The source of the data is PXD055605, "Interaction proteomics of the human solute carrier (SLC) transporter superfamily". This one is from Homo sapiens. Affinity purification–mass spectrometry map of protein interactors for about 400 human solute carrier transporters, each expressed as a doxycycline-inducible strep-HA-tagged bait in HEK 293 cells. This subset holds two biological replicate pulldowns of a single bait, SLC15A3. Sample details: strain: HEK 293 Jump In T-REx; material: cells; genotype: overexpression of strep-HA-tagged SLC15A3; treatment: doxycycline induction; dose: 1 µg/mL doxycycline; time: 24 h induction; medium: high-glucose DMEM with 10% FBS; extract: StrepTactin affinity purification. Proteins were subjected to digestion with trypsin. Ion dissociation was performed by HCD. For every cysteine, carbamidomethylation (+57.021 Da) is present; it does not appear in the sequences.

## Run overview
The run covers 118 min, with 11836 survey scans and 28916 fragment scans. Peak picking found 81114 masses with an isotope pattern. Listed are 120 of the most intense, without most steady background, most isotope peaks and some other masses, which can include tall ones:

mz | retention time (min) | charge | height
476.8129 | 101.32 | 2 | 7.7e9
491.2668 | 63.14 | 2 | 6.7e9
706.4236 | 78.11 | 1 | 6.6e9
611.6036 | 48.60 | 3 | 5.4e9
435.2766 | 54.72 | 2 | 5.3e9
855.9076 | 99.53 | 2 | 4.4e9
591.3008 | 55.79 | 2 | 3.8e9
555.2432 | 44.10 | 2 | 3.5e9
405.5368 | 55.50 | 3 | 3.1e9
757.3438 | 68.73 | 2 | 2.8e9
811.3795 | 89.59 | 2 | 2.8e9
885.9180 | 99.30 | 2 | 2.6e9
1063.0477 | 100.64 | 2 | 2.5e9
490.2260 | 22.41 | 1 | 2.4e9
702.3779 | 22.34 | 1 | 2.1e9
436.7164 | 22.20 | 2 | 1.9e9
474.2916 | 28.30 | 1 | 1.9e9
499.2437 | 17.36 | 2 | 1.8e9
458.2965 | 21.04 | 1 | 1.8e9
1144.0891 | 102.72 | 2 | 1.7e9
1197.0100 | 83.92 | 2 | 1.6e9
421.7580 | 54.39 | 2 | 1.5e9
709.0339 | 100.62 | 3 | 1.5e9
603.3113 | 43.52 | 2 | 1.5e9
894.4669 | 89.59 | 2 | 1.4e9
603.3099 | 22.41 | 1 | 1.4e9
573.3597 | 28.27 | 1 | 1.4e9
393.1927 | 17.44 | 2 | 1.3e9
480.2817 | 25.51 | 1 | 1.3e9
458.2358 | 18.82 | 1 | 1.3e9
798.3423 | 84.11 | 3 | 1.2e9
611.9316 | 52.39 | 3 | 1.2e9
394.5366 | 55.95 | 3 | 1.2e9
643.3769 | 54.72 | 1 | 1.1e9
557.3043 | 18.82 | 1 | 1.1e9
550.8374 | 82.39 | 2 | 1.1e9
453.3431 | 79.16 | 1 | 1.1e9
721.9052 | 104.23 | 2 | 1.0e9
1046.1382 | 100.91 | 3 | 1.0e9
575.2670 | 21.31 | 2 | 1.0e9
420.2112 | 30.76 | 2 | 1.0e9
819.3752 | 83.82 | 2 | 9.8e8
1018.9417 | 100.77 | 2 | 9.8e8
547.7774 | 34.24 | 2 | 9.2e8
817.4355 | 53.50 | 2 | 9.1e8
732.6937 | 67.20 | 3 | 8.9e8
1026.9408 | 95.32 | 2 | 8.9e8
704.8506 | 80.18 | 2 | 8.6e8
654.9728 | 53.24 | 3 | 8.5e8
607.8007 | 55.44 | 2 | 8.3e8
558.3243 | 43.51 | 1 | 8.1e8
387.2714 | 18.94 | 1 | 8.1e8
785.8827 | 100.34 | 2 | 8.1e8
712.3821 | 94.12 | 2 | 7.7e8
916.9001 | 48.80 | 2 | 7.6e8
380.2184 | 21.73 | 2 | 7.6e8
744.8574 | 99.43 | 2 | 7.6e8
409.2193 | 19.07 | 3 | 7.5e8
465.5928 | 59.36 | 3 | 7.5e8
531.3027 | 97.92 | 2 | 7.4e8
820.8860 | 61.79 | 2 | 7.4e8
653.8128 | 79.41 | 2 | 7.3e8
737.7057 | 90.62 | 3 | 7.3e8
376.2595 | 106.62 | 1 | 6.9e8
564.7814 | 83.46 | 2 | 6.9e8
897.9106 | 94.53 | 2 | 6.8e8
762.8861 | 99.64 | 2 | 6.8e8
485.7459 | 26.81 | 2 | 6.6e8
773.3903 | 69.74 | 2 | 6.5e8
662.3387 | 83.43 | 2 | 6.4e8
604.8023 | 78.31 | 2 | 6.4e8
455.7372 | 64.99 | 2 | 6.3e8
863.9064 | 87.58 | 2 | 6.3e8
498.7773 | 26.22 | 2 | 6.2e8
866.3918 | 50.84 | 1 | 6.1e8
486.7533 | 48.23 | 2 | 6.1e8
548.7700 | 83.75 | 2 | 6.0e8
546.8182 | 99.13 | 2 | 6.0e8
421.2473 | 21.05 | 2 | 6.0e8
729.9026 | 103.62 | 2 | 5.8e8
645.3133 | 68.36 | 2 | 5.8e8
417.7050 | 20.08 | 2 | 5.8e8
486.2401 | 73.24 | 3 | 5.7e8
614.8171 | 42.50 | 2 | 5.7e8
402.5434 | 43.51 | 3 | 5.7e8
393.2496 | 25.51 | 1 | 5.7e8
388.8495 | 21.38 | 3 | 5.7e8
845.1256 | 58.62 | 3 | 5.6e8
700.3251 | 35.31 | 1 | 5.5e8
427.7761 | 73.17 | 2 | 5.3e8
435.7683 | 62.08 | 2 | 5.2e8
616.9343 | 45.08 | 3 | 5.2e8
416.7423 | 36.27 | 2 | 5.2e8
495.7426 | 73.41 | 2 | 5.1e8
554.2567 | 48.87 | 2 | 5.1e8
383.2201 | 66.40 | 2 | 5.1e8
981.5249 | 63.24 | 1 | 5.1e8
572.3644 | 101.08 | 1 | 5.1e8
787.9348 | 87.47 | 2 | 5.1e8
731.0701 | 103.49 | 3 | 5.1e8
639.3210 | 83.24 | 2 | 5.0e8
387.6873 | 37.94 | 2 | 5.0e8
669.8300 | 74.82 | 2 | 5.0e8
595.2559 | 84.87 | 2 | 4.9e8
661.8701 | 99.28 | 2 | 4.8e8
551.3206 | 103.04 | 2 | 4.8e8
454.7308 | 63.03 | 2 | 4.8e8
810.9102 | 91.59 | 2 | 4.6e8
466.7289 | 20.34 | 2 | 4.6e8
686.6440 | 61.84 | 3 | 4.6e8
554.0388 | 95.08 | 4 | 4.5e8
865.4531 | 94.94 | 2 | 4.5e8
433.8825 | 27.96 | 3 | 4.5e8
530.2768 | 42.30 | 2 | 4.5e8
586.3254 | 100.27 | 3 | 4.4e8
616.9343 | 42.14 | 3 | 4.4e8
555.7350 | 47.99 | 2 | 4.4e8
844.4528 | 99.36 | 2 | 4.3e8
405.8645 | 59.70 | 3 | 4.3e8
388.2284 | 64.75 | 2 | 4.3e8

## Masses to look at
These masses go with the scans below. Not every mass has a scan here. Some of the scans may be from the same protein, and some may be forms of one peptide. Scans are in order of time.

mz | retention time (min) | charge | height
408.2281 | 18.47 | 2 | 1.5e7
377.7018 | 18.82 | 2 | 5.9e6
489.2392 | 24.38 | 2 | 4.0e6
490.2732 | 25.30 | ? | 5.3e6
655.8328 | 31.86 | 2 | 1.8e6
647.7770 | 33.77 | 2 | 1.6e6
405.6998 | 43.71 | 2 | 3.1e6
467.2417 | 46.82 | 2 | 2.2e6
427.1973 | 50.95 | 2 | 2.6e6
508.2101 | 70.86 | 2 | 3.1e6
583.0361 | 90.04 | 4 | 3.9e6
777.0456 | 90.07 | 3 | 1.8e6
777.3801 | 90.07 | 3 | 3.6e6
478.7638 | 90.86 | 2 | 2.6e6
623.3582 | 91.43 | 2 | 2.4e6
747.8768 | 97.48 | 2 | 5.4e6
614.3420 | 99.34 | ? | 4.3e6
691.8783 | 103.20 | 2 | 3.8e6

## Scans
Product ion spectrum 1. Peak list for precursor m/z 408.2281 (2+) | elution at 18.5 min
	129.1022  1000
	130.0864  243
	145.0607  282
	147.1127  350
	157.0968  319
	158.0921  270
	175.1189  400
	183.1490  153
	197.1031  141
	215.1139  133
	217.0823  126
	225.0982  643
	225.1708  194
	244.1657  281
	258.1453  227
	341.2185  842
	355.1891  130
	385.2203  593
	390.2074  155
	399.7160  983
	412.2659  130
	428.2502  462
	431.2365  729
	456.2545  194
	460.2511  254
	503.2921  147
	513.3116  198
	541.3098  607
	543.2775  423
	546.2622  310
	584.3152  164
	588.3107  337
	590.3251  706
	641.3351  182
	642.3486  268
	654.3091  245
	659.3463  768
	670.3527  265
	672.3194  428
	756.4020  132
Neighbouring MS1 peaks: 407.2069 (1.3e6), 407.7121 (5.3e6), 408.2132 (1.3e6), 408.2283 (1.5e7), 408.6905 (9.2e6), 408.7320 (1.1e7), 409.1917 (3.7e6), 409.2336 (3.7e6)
What each peak is:
* 175.1189 = y1 +R
* 431.2365 = y4 +AQG
* 546.2622 = y5 +D
* 659.3463 = y6 +L
* 385.2203 = b3 +RLD
* 456.2545 = b4 +A
* 584.3152 = b5 +Q
* 641.3351 = b6 +G
* 158.0921 = y1-NH3
* 215.1139 = y2-NH3
* 399.7160 = p-NH3++
Top candidate: RLDAQGR
ID confidence: 0.99
Protein: Transmembrane protein 184B (TMEM184B, Q9Y519)

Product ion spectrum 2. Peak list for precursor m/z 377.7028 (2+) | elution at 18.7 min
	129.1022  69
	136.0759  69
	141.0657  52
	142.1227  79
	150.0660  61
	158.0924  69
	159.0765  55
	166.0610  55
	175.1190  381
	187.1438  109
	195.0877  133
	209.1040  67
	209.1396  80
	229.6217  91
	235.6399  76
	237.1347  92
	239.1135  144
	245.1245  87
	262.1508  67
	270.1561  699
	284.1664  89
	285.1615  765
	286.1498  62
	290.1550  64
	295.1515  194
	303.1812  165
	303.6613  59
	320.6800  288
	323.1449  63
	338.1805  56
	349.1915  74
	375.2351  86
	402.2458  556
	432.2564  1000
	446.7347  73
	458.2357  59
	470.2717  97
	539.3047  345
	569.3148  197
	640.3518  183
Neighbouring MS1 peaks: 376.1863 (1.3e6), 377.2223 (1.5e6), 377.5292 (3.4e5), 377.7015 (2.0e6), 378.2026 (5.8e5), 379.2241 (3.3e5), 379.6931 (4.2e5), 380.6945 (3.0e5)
What each peak is:
* 175.1190 = y1 +R
* 262.1508 = y2 +S
* 375.2351 = y3 +L
* 432.2564 = y4 +G
* 569.3148 = y5 +H
* 285.1615 = y5++
* 640.3518 = y6 +A
* 320.6800 = y6++
* 349.1915 = y7++ +G
* 323.1449 = b4
* 245.1245 = y2-NH3
* 158.0924 = a3
* 295.1515 = a4
* 195.0877 = HG internal
* 209.1040 = AH internal
Top candidate: GGAHGLSR
ID confidence: 0.99
Protein: Transmembrane protein 184B (TMEM184B, Q9Y519)

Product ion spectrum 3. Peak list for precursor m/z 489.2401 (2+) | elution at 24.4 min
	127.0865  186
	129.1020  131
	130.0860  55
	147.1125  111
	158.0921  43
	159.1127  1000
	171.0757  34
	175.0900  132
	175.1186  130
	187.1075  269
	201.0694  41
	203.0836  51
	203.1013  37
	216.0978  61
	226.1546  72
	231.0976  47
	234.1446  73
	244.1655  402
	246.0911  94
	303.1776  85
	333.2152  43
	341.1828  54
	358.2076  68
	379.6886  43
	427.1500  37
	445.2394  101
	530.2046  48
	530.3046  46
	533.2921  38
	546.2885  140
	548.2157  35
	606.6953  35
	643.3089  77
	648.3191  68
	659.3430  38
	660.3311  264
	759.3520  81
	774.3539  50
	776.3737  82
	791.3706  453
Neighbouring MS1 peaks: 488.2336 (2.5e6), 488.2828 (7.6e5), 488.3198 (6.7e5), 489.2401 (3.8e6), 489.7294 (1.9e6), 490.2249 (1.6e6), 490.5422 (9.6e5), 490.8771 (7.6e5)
What each peak is:
* 147.1125 = y1 +K
* 244.1655 = y2 +P
* 358.2076 = y3 +N
* 445.2394 = y4 +S
* 546.2885 = y5 +T
* 660.3311 = y6 +N
* 791.3706 = y7 +M
* 187.1075 = b2 +SV
* 129.1020 = y1-H2O
* 130.0860 = y1-NH3
* 226.1546 = y2-H2O
* 341.1828 = y3-NH3
* 643.3089 = y6-NH3
* 159.1127 = a2
* 216.0978 = NT internal
* 246.0911 = MN internal
Top candidate: SVMNTSNPK
ID confidence: 0.99
Protein: Probable phospholipid-transporting ATPase IIB (ATP9B, O43861)
Further peaks fit a co-eluting peptide: AMQDAEVSK/2 at m/z 489.73, with b2 203.0836, y2 234.1446, y3 333.2152, y5 533.2921, y6 648.3191, y7 776.3737

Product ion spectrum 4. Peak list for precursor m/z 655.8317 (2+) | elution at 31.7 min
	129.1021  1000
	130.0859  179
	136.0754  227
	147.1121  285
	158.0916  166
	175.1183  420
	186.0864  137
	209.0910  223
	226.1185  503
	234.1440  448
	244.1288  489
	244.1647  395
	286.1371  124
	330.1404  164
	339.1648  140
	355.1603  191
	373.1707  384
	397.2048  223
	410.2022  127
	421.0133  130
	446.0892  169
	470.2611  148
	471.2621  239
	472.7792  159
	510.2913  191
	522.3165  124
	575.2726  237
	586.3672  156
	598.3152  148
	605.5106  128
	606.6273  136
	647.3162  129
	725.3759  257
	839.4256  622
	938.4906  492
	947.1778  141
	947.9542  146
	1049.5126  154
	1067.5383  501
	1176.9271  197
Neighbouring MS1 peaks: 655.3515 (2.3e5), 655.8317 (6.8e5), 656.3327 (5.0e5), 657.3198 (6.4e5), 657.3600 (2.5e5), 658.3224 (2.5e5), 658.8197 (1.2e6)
What each peak is:
* 147.1121 = y1 +K
* 234.1440 = y2 +S
* 397.2048 = y3 +Y
* 510.2913 = y4 +L
* 725.3759 = y6 +SQ
* 839.4256 = y7 +N
* 938.4906 = y8 +V
* 1067.5383 = y9 +E
* 598.3152 = y10++ +K
* 244.1288 = b2 +DK
* 373.1707 = b3 +E
* 129.1021 = y1-H2O
* 130.0859 = y1-NH3
* 1049.5126 = y9-H2O
* 226.1185 = b2-H2O
* 355.1603 = b3-H2O
* 647.3162 = p-NH3++
* 330.1404 = NSQ internal
* 136.0754 = Y immonium
Top candidate: DKEVNSQLYSK
ID confidence: 0.99
Protein: Probable phospholipid-transporting ATPase IIB (ATP9B, O43861)

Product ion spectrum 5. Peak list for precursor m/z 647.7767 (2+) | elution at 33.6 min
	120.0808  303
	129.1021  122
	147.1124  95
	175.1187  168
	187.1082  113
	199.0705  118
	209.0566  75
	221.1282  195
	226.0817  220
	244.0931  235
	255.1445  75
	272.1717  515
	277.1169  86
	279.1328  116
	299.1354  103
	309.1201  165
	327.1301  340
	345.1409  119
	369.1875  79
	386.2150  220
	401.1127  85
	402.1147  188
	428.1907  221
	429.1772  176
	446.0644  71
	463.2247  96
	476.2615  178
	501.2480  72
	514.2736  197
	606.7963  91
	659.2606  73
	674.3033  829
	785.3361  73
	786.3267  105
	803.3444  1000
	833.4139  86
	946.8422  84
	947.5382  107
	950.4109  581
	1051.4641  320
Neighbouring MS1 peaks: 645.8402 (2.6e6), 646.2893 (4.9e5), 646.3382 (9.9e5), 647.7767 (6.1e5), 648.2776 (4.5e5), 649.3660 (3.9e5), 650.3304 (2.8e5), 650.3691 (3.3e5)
What each peak is:
* 175.1187 = y1 +R
* 272.1717 = y2 +P
* 386.2150 = y3 +N
* 514.2736 = y4 +Q
* 674.3033 = y5 +C
* 803.3444 = y6 +E
* 950.4109 = y7 +F
* 1051.4641 = y8 +T
* 244.0931 = b2 +EN
* 345.1409 = b3 +T
* 255.1445 = y2-NH3
* 369.1875 = y3-NH3
* 785.3361 = y6-H2O
* 786.3267 = y6-NH3
* 226.0817 = b2-H2O
* 327.1301 = b3-H2O
* 277.1169 = FE internal
* 120.0808 = F immonium
Top candidate: ENTFECQNPR
ID confidence: 0.99
Protein: Lymphocyte antigen 6K (LY6K, Q17RY6)

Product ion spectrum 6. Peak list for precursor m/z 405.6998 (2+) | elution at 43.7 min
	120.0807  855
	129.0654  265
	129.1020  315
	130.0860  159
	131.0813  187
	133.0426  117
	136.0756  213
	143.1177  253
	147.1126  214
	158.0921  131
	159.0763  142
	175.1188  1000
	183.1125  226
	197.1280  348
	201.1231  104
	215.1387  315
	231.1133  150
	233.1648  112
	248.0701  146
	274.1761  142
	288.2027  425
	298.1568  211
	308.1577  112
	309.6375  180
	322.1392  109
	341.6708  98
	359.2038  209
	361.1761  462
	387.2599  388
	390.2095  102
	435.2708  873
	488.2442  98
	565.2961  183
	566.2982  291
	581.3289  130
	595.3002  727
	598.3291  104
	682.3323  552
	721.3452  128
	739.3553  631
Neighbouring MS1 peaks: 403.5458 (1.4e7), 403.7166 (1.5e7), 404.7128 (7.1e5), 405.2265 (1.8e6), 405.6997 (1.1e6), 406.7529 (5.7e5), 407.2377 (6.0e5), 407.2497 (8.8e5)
What each peak is:
* 175.1188 = y1 +R
* 288.2027 = y2 +I
* 435.2708 = y3 +F
* 595.3002 = y4 +C
* 298.1568 = y4++
* 682.3323 = y5 +S
* 341.6708 = y5++
* 739.3553 = y6 +G
* 129.0654 = b2 +AG
* 158.0921 = y1-NH3
* 721.3452 = y6-H2O
* 361.1761 = y6-H2O++
* 248.0701 = SC internal
* 120.0807 = F immonium
* 133.0426 = C(cam) immonium
Top candidate: AGSCFIR
ID confidence: 0.99
Protein: Probable phospholipid-transporting ATPase IIB (ATP9B, O43861)

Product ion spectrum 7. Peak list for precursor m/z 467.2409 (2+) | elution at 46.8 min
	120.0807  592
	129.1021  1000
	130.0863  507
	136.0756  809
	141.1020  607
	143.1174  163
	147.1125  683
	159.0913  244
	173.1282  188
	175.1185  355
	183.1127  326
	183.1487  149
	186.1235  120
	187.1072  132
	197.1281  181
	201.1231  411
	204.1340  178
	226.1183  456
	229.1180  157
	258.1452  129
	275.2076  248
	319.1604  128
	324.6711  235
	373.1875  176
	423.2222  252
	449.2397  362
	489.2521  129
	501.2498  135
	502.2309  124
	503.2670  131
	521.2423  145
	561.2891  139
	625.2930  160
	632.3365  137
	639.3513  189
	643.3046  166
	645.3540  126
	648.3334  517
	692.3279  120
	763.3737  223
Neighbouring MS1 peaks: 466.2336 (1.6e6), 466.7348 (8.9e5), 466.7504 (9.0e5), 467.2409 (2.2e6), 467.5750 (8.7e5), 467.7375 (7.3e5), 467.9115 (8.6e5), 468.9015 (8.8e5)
What each peak is:
* 147.1125 = y1 +K
* 204.1340 = y2 +G
* 319.1604 = y3 +N(+0.98)
* 561.2891 = y5 +IE
* 692.3279 = y6 +M
* 373.1875 = b3 +QLM
* 129.1021 = y1-H2O
* 130.0863 = y1-NH3
* 186.1235 = y2-H2O
* 187.1072 = y2-NH3
Top candidate: QLMIEN(+0.98)GK
ID confidence: 0.99
Protein: Very long chain fatty acid elongase 4 (ELOVL4, Q9GZR5)

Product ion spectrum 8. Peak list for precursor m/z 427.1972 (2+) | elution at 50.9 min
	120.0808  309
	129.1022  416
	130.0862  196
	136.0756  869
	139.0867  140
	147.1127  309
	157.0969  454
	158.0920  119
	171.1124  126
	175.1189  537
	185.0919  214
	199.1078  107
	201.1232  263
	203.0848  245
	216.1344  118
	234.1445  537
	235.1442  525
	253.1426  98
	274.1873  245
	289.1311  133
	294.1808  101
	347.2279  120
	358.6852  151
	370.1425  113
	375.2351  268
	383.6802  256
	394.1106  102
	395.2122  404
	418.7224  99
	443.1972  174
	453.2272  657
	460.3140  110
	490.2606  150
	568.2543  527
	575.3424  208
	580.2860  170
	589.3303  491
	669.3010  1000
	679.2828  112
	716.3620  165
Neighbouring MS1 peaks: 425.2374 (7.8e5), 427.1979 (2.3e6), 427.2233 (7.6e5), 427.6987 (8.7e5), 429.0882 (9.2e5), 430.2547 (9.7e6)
What each peak is:
* 175.1189 = y1 +R
* 453.2272 = y3 +FM
* 568.2543 = y4 +D
* 669.3010 = y5 +T
* 383.6802 = y6++ +P
* 185.0919 = b2 +SP
* 158.0920 = y1-NH3
* 289.1311 = y2-NH3
* 157.0969 = a2
* 120.0808 = F immonium
Top candidate: SPTDFMR
ID confidence: 0.99
Protein: Monocyte to macrophage differentiation factor (MMD, Q15546)

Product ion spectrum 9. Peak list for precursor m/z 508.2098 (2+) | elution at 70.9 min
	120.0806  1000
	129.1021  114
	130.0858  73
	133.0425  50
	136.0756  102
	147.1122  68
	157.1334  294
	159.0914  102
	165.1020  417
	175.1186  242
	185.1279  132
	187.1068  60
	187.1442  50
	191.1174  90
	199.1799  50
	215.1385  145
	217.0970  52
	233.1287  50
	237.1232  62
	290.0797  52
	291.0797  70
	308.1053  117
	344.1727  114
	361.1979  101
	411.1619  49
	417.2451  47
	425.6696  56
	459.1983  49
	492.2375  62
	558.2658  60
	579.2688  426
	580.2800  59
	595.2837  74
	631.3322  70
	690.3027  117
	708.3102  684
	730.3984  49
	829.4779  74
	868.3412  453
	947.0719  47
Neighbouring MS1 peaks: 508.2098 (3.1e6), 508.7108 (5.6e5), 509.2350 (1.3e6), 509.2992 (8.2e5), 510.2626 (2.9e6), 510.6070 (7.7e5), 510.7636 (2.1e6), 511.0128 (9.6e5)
What each peak is:
* 175.1186 = y1 +R
* 361.1979 = y2 +W
* 492.2375 = y3 +M
* 579.2688 = y4 +S
* 708.3102 = y5 +E
* 868.3412 = y6 +C
* 308.1053 = b2 +FC
* 344.1727 = y2-NH3
* 690.3027 = y5-H2O
* 425.6696 = y6-H2O++
* 290.0797 = CE internal
* 120.0806 = F immonium
* 133.0425 = C(cam) immonium
* 159.0914 = W immonium
Top candidate: FCESMWR
ID confidence: 0.99
Protein: Ceramide synthase 5 (CERS5, Q8N5B7) (or a close relative)

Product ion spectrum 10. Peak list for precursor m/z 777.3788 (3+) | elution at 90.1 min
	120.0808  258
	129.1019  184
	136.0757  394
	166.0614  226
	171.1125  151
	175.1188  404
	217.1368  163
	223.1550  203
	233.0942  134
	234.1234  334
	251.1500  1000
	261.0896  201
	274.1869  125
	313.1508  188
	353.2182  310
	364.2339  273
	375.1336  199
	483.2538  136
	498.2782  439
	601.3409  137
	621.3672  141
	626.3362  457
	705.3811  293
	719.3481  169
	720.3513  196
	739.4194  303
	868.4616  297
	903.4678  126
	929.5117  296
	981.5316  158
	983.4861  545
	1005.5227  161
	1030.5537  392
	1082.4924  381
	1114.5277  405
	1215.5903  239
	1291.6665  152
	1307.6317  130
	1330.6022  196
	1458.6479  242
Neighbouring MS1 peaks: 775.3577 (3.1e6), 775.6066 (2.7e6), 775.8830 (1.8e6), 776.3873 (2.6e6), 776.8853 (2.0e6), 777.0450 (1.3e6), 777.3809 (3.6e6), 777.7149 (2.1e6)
What each peak is:
* 175.1188 = y1 +R
* 274.1869 = y2 +V
* 498.2782 = y4 +SH
* 626.3362 = y5 +Q
* 739.4194 = y6 +I
* 868.4616 = y7 +E
* 983.4861 = y8 +D
* 1114.5277 = y9 +M
* 1330.6022 = y11 +DT
* 1458.6479 = y13 +GA
* 251.1500 = b2 +LH
* 364.2339 = b3 +L
* 621.3672 = b6 +GTV
* 1215.5903 = b12
* 223.1550 = a2
* 171.1125 = LG internal
* 233.0942 = TM internal
* 136.0757 = Y immonium
Top candidate: LHLGTVSYGADTMDEIQSHVR selected as M+1
ID confidence: 0.99
Protein: Probable phospholipid-transporting ATPase IIB (ATP9B, O43861)

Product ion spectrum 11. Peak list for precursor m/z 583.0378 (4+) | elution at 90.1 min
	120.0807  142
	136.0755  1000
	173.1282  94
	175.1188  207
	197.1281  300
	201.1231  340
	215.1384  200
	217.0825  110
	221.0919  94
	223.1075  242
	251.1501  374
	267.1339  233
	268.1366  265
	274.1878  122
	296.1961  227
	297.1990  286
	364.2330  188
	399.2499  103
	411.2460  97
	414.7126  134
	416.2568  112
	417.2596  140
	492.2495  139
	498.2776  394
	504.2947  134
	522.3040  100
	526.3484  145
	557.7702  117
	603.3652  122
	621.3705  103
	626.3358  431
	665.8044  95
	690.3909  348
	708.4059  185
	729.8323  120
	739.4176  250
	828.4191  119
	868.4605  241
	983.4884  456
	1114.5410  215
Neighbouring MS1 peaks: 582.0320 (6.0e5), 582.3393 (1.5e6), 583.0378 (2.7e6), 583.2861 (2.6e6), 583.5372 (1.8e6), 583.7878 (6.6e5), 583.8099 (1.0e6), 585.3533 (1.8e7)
What each peak is:
* 175.1188 = y1 +R
* 274.1878 = y2 +V
* 411.2460 = y3 +H
* 498.2776 = y4 +S
* 626.3358 = y5 +Q
* 739.4176 = y6 +I
* 868.4605 = y7 +E
* 983.4884 = y8 +D
* 492.2495 = y8++
* 665.8044 = y11++ +DTM
* 729.8323 = y13++ +GA
* 251.1501 = b2 +LH
* 364.2330 = b3 +L
* 522.3040 = b5 +GT
* 621.3705 = b6 +V
* 708.4059 = b7 +S
* 1114.5410 = b11
* 504.2947 = b5-H2O
* 603.3652 = b6-H2O
* 690.3909 = b7-H2O
* 173.1282 = TV-CO internal
* 201.1231 = TV internal
* 217.0825 = DT internal
* 221.0919 = YG internal
* 136.0755 = Y immonium
Top candidate: LHLGTVSYGADTMDEIQSHVR
ID confidence: 0.99
Protein: Probable phospholipid-transporting ATPase IIB (ATP9B, O43861)

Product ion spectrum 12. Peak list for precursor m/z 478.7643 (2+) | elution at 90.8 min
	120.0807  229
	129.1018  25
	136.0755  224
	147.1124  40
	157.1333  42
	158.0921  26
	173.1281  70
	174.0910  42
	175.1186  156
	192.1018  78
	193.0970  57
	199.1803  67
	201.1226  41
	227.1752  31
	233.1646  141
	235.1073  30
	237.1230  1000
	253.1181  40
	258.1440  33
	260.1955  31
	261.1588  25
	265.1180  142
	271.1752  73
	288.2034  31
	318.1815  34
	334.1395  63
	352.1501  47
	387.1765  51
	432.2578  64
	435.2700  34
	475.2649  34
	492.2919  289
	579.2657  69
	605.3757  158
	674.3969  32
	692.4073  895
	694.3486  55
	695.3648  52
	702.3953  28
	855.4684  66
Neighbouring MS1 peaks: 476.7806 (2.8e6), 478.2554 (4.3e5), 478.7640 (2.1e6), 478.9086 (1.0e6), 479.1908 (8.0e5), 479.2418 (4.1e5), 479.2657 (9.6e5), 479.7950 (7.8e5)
What each peak is:
* 175.1186 = y1 +R
* 288.2034 = y2 +L
* 435.2700 = y3 +F
* 492.2919 = y4 +G
* 605.3757 = y5 +I
* 692.4073 = y6 +S
* 855.4684 = y7 +Y
* 265.1180 = b2 +TY
* 352.1501 = b3 +S
* 158.0921 = y1-NH3
* 271.1752 = y2-NH3
* 475.2649 = y4-NH3
* 674.3969 = y6-H2O
* 334.1395 = b3-H2O
* 237.1230 = a2
* 173.1281 = SI-CO internal
* 201.1226 = SI internal
* 233.1646 = FL-CO internal
* 258.1440 = SIG internal
* 261.1588 = FL internal
* 318.1815 = IGF internal
* 120.0807 = F immonium
* 136.0755 = Y immonium
Top candidate: TYSIGFLR
ID confidence: 0.99
Protein: Transmembrane protein 184B (TMEM184B, Q9Y519) (or a close relative)

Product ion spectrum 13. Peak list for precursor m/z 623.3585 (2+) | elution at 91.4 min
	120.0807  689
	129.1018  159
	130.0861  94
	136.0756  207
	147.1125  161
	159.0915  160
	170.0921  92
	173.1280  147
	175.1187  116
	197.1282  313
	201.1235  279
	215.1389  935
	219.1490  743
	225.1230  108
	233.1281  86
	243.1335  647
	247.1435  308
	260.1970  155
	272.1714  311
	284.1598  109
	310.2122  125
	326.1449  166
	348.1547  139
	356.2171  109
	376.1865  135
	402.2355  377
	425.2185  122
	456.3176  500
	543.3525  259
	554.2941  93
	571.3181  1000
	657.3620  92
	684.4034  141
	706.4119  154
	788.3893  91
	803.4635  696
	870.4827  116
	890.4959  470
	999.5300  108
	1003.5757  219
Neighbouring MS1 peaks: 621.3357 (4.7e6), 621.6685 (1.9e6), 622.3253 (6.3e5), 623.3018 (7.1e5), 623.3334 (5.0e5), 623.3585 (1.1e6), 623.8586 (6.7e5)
What each peak is:
* 147.1125 = y1 +K
* 260.1970 = y2 +L
* 456.3176 = y4 +PV
* 543.3525 = y5 +S
* 706.4119 = y6 +Y
* 803.4635 = y7 +P
* 402.2355 = y7++
* 890.4959 = y8 +S
* 1003.5757 = y9 +L
* 243.1335 = b2 +EL
* 356.2171 = b3 +L
* 129.1018 = y1-H2O
* 130.0861 = y1-NH3
* 225.1230 = b2-H2O
* 215.1389 = a2
* 173.1280 = LS-CO internal
* 197.1282 = PV internal
* 201.1235 = LS internal
* 284.1598 = SPV internal
* 310.2122 = PVL internal
* 348.1547 = SPY internal
* 657.3620 = PYSPVL internal
* 136.0756 = Y immonium
Top candidate: ELLSPYSPVLK
ID confidence: 0.99
Protein: Transmembrane protein 184B (TMEM184B, Q9Y519)

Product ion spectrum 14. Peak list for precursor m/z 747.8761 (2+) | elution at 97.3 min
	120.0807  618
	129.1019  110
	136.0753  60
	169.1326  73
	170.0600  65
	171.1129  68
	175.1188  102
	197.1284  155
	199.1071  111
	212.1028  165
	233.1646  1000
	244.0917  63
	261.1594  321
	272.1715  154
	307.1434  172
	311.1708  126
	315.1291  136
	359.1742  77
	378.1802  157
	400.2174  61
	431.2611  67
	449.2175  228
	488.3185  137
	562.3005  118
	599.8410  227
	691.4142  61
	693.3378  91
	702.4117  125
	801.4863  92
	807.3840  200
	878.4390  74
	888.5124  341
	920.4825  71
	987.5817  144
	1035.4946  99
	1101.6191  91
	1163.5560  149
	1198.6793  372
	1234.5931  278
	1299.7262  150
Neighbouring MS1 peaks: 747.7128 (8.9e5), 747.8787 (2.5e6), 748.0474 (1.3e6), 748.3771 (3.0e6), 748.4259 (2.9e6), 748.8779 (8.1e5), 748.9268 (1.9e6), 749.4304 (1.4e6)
What each peak is:
* 307.1434 = y2 +CK
* 378.1802 = y3 +A
* 449.2175 = y4 +A
* 562.3005 = y5 +L
* 693.3378 = y6 +M
* 807.3840 = y7 +N
* 1035.4946 = y9 +DI
* 1163.5560 = y11 +GA
* 1234.5931 = y12 +A
* 261.1594 = b2 +FI
* 129.1019 = y1-H2O
* 233.1646 = a2
* 244.0917 = GAD internal
* 315.1291 = AGAD internal
* 359.1742 = INM internal
* 120.0807 = F immonium
Top candidate: FIAGADINMLAACK
ID confidence: 0.99
Protein: Trifunctional enzyme subunit alpha, mitochondrial (HADHA, P40939)

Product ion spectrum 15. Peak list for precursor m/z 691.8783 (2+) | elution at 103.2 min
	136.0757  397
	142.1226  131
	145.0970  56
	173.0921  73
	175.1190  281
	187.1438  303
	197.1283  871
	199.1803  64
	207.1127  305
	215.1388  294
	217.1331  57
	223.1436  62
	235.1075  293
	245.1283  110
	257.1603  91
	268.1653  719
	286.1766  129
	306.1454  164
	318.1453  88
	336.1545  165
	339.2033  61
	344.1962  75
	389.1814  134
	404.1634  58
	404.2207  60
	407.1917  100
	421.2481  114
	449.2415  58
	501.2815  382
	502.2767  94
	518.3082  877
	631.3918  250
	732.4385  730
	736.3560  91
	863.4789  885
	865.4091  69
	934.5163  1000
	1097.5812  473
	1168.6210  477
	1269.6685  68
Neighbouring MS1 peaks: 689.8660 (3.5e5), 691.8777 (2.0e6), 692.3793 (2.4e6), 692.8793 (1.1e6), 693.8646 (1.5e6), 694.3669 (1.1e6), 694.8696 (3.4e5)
What each peak is:
* 175.1190 = y1 +R
* 518.3082 = y4 +PFV
* 631.3918 = y5 +I
* 732.4385 = y6 +T
* 863.4789 = y7 +M
* 934.5163 = y8 +A
* 1097.5812 = y9 +Y
* 1168.6210 = y10 +A
* 1269.6685 = y11 +T
* 215.1388 = b2 +LT
* 286.1766 = b3 +A
* 449.2415 = b4 +Y
* 257.1603 = y2-NH3
* 501.2815 = y4-NH3
* 197.1283 = b2-H2O
* 268.1653 = b3-H2O
* 187.1438 = a2
* 145.0970 = TA-CO internal
* 173.0921 = TA internal
* 207.1127 = AY-CO internal
* 217.1331 = PF-CO internal
* 235.1075 = AY internal
* 245.1283 = PF internal
* 306.1454 = AYA internal
* 318.1453 = TAY-H2O internal
* 336.1545 = TAY internal
* 344.1962 = PFV internal
* 407.1917 = TAYA internal
* 136.0757 = Y immonium
Top candidate: LTAYAMTIPFVR
ID confidence: 0.99
Protein: Trifunctional enzyme subunit alpha, mitochondrial (HADHA, P40939)

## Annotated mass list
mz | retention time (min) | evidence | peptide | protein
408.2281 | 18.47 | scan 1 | RLDAQGR | TMEM184B
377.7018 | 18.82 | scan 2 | GGAHGLSR | TMEM184B
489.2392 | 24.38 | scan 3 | SVMNTSNPK | ATP9B
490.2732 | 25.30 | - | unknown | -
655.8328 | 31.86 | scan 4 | DKEVNSQLYSK | ATP9B
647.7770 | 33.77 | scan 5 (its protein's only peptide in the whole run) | ENTFECQNPR | LY6K (rests on one peptide)
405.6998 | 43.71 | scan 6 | AGSCFIR | ATP9B
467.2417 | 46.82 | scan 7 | QLMIEN(+0.98)GK | ELOVL4
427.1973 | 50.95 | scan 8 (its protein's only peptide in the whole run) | SPTDFMR | MMD (rests on one peptide)
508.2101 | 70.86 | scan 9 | FCESMWR | CERS5 (or a close relative)
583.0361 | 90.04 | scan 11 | LHLGTVSYGADTMDEIQSHVR | ATP9B
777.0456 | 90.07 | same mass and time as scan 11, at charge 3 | LHLGTVSYGADTMDEIQSHVR | ATP9B
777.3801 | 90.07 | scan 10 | LHLGTVSYGADTMDEIQSHVR selected as M+1 | ATP9B
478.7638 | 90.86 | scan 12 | TYSIGFLR | TMEM184B (or a close relative)
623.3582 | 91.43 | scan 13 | ELLSPYSPVLK | TMEM184B
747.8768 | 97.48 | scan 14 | FIAGADINMLAACK | HADHA
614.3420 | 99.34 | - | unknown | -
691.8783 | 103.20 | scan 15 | LTAYAMTIPFVR | HADHA

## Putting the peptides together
- Scans 1, 2, 12 and 13: 4 peptides of Transmembrane protein 184B (TMEM184B, Q9Y519). These scans cover residues 164-171, 238-248, 323-329 and 378-385 of its 407 residues. 1 of the peptides could also come from a close relative.
- Scans 3, 4, 6, 10 and 11: 4 peptides of Probable phospholipid-transporting ATPase IIB (ATP9B, O43861). These scans cover residues 208-218, 259-265, 359-367 and 483-503 of its 1147 residues.
- Scans 14 and 15: 2 peptides of Trifunctional enzyme subunit alpha, mitochondrial (HADHA, P40939). These scans cover residues 98-111 and 268-279 of its 763 residues.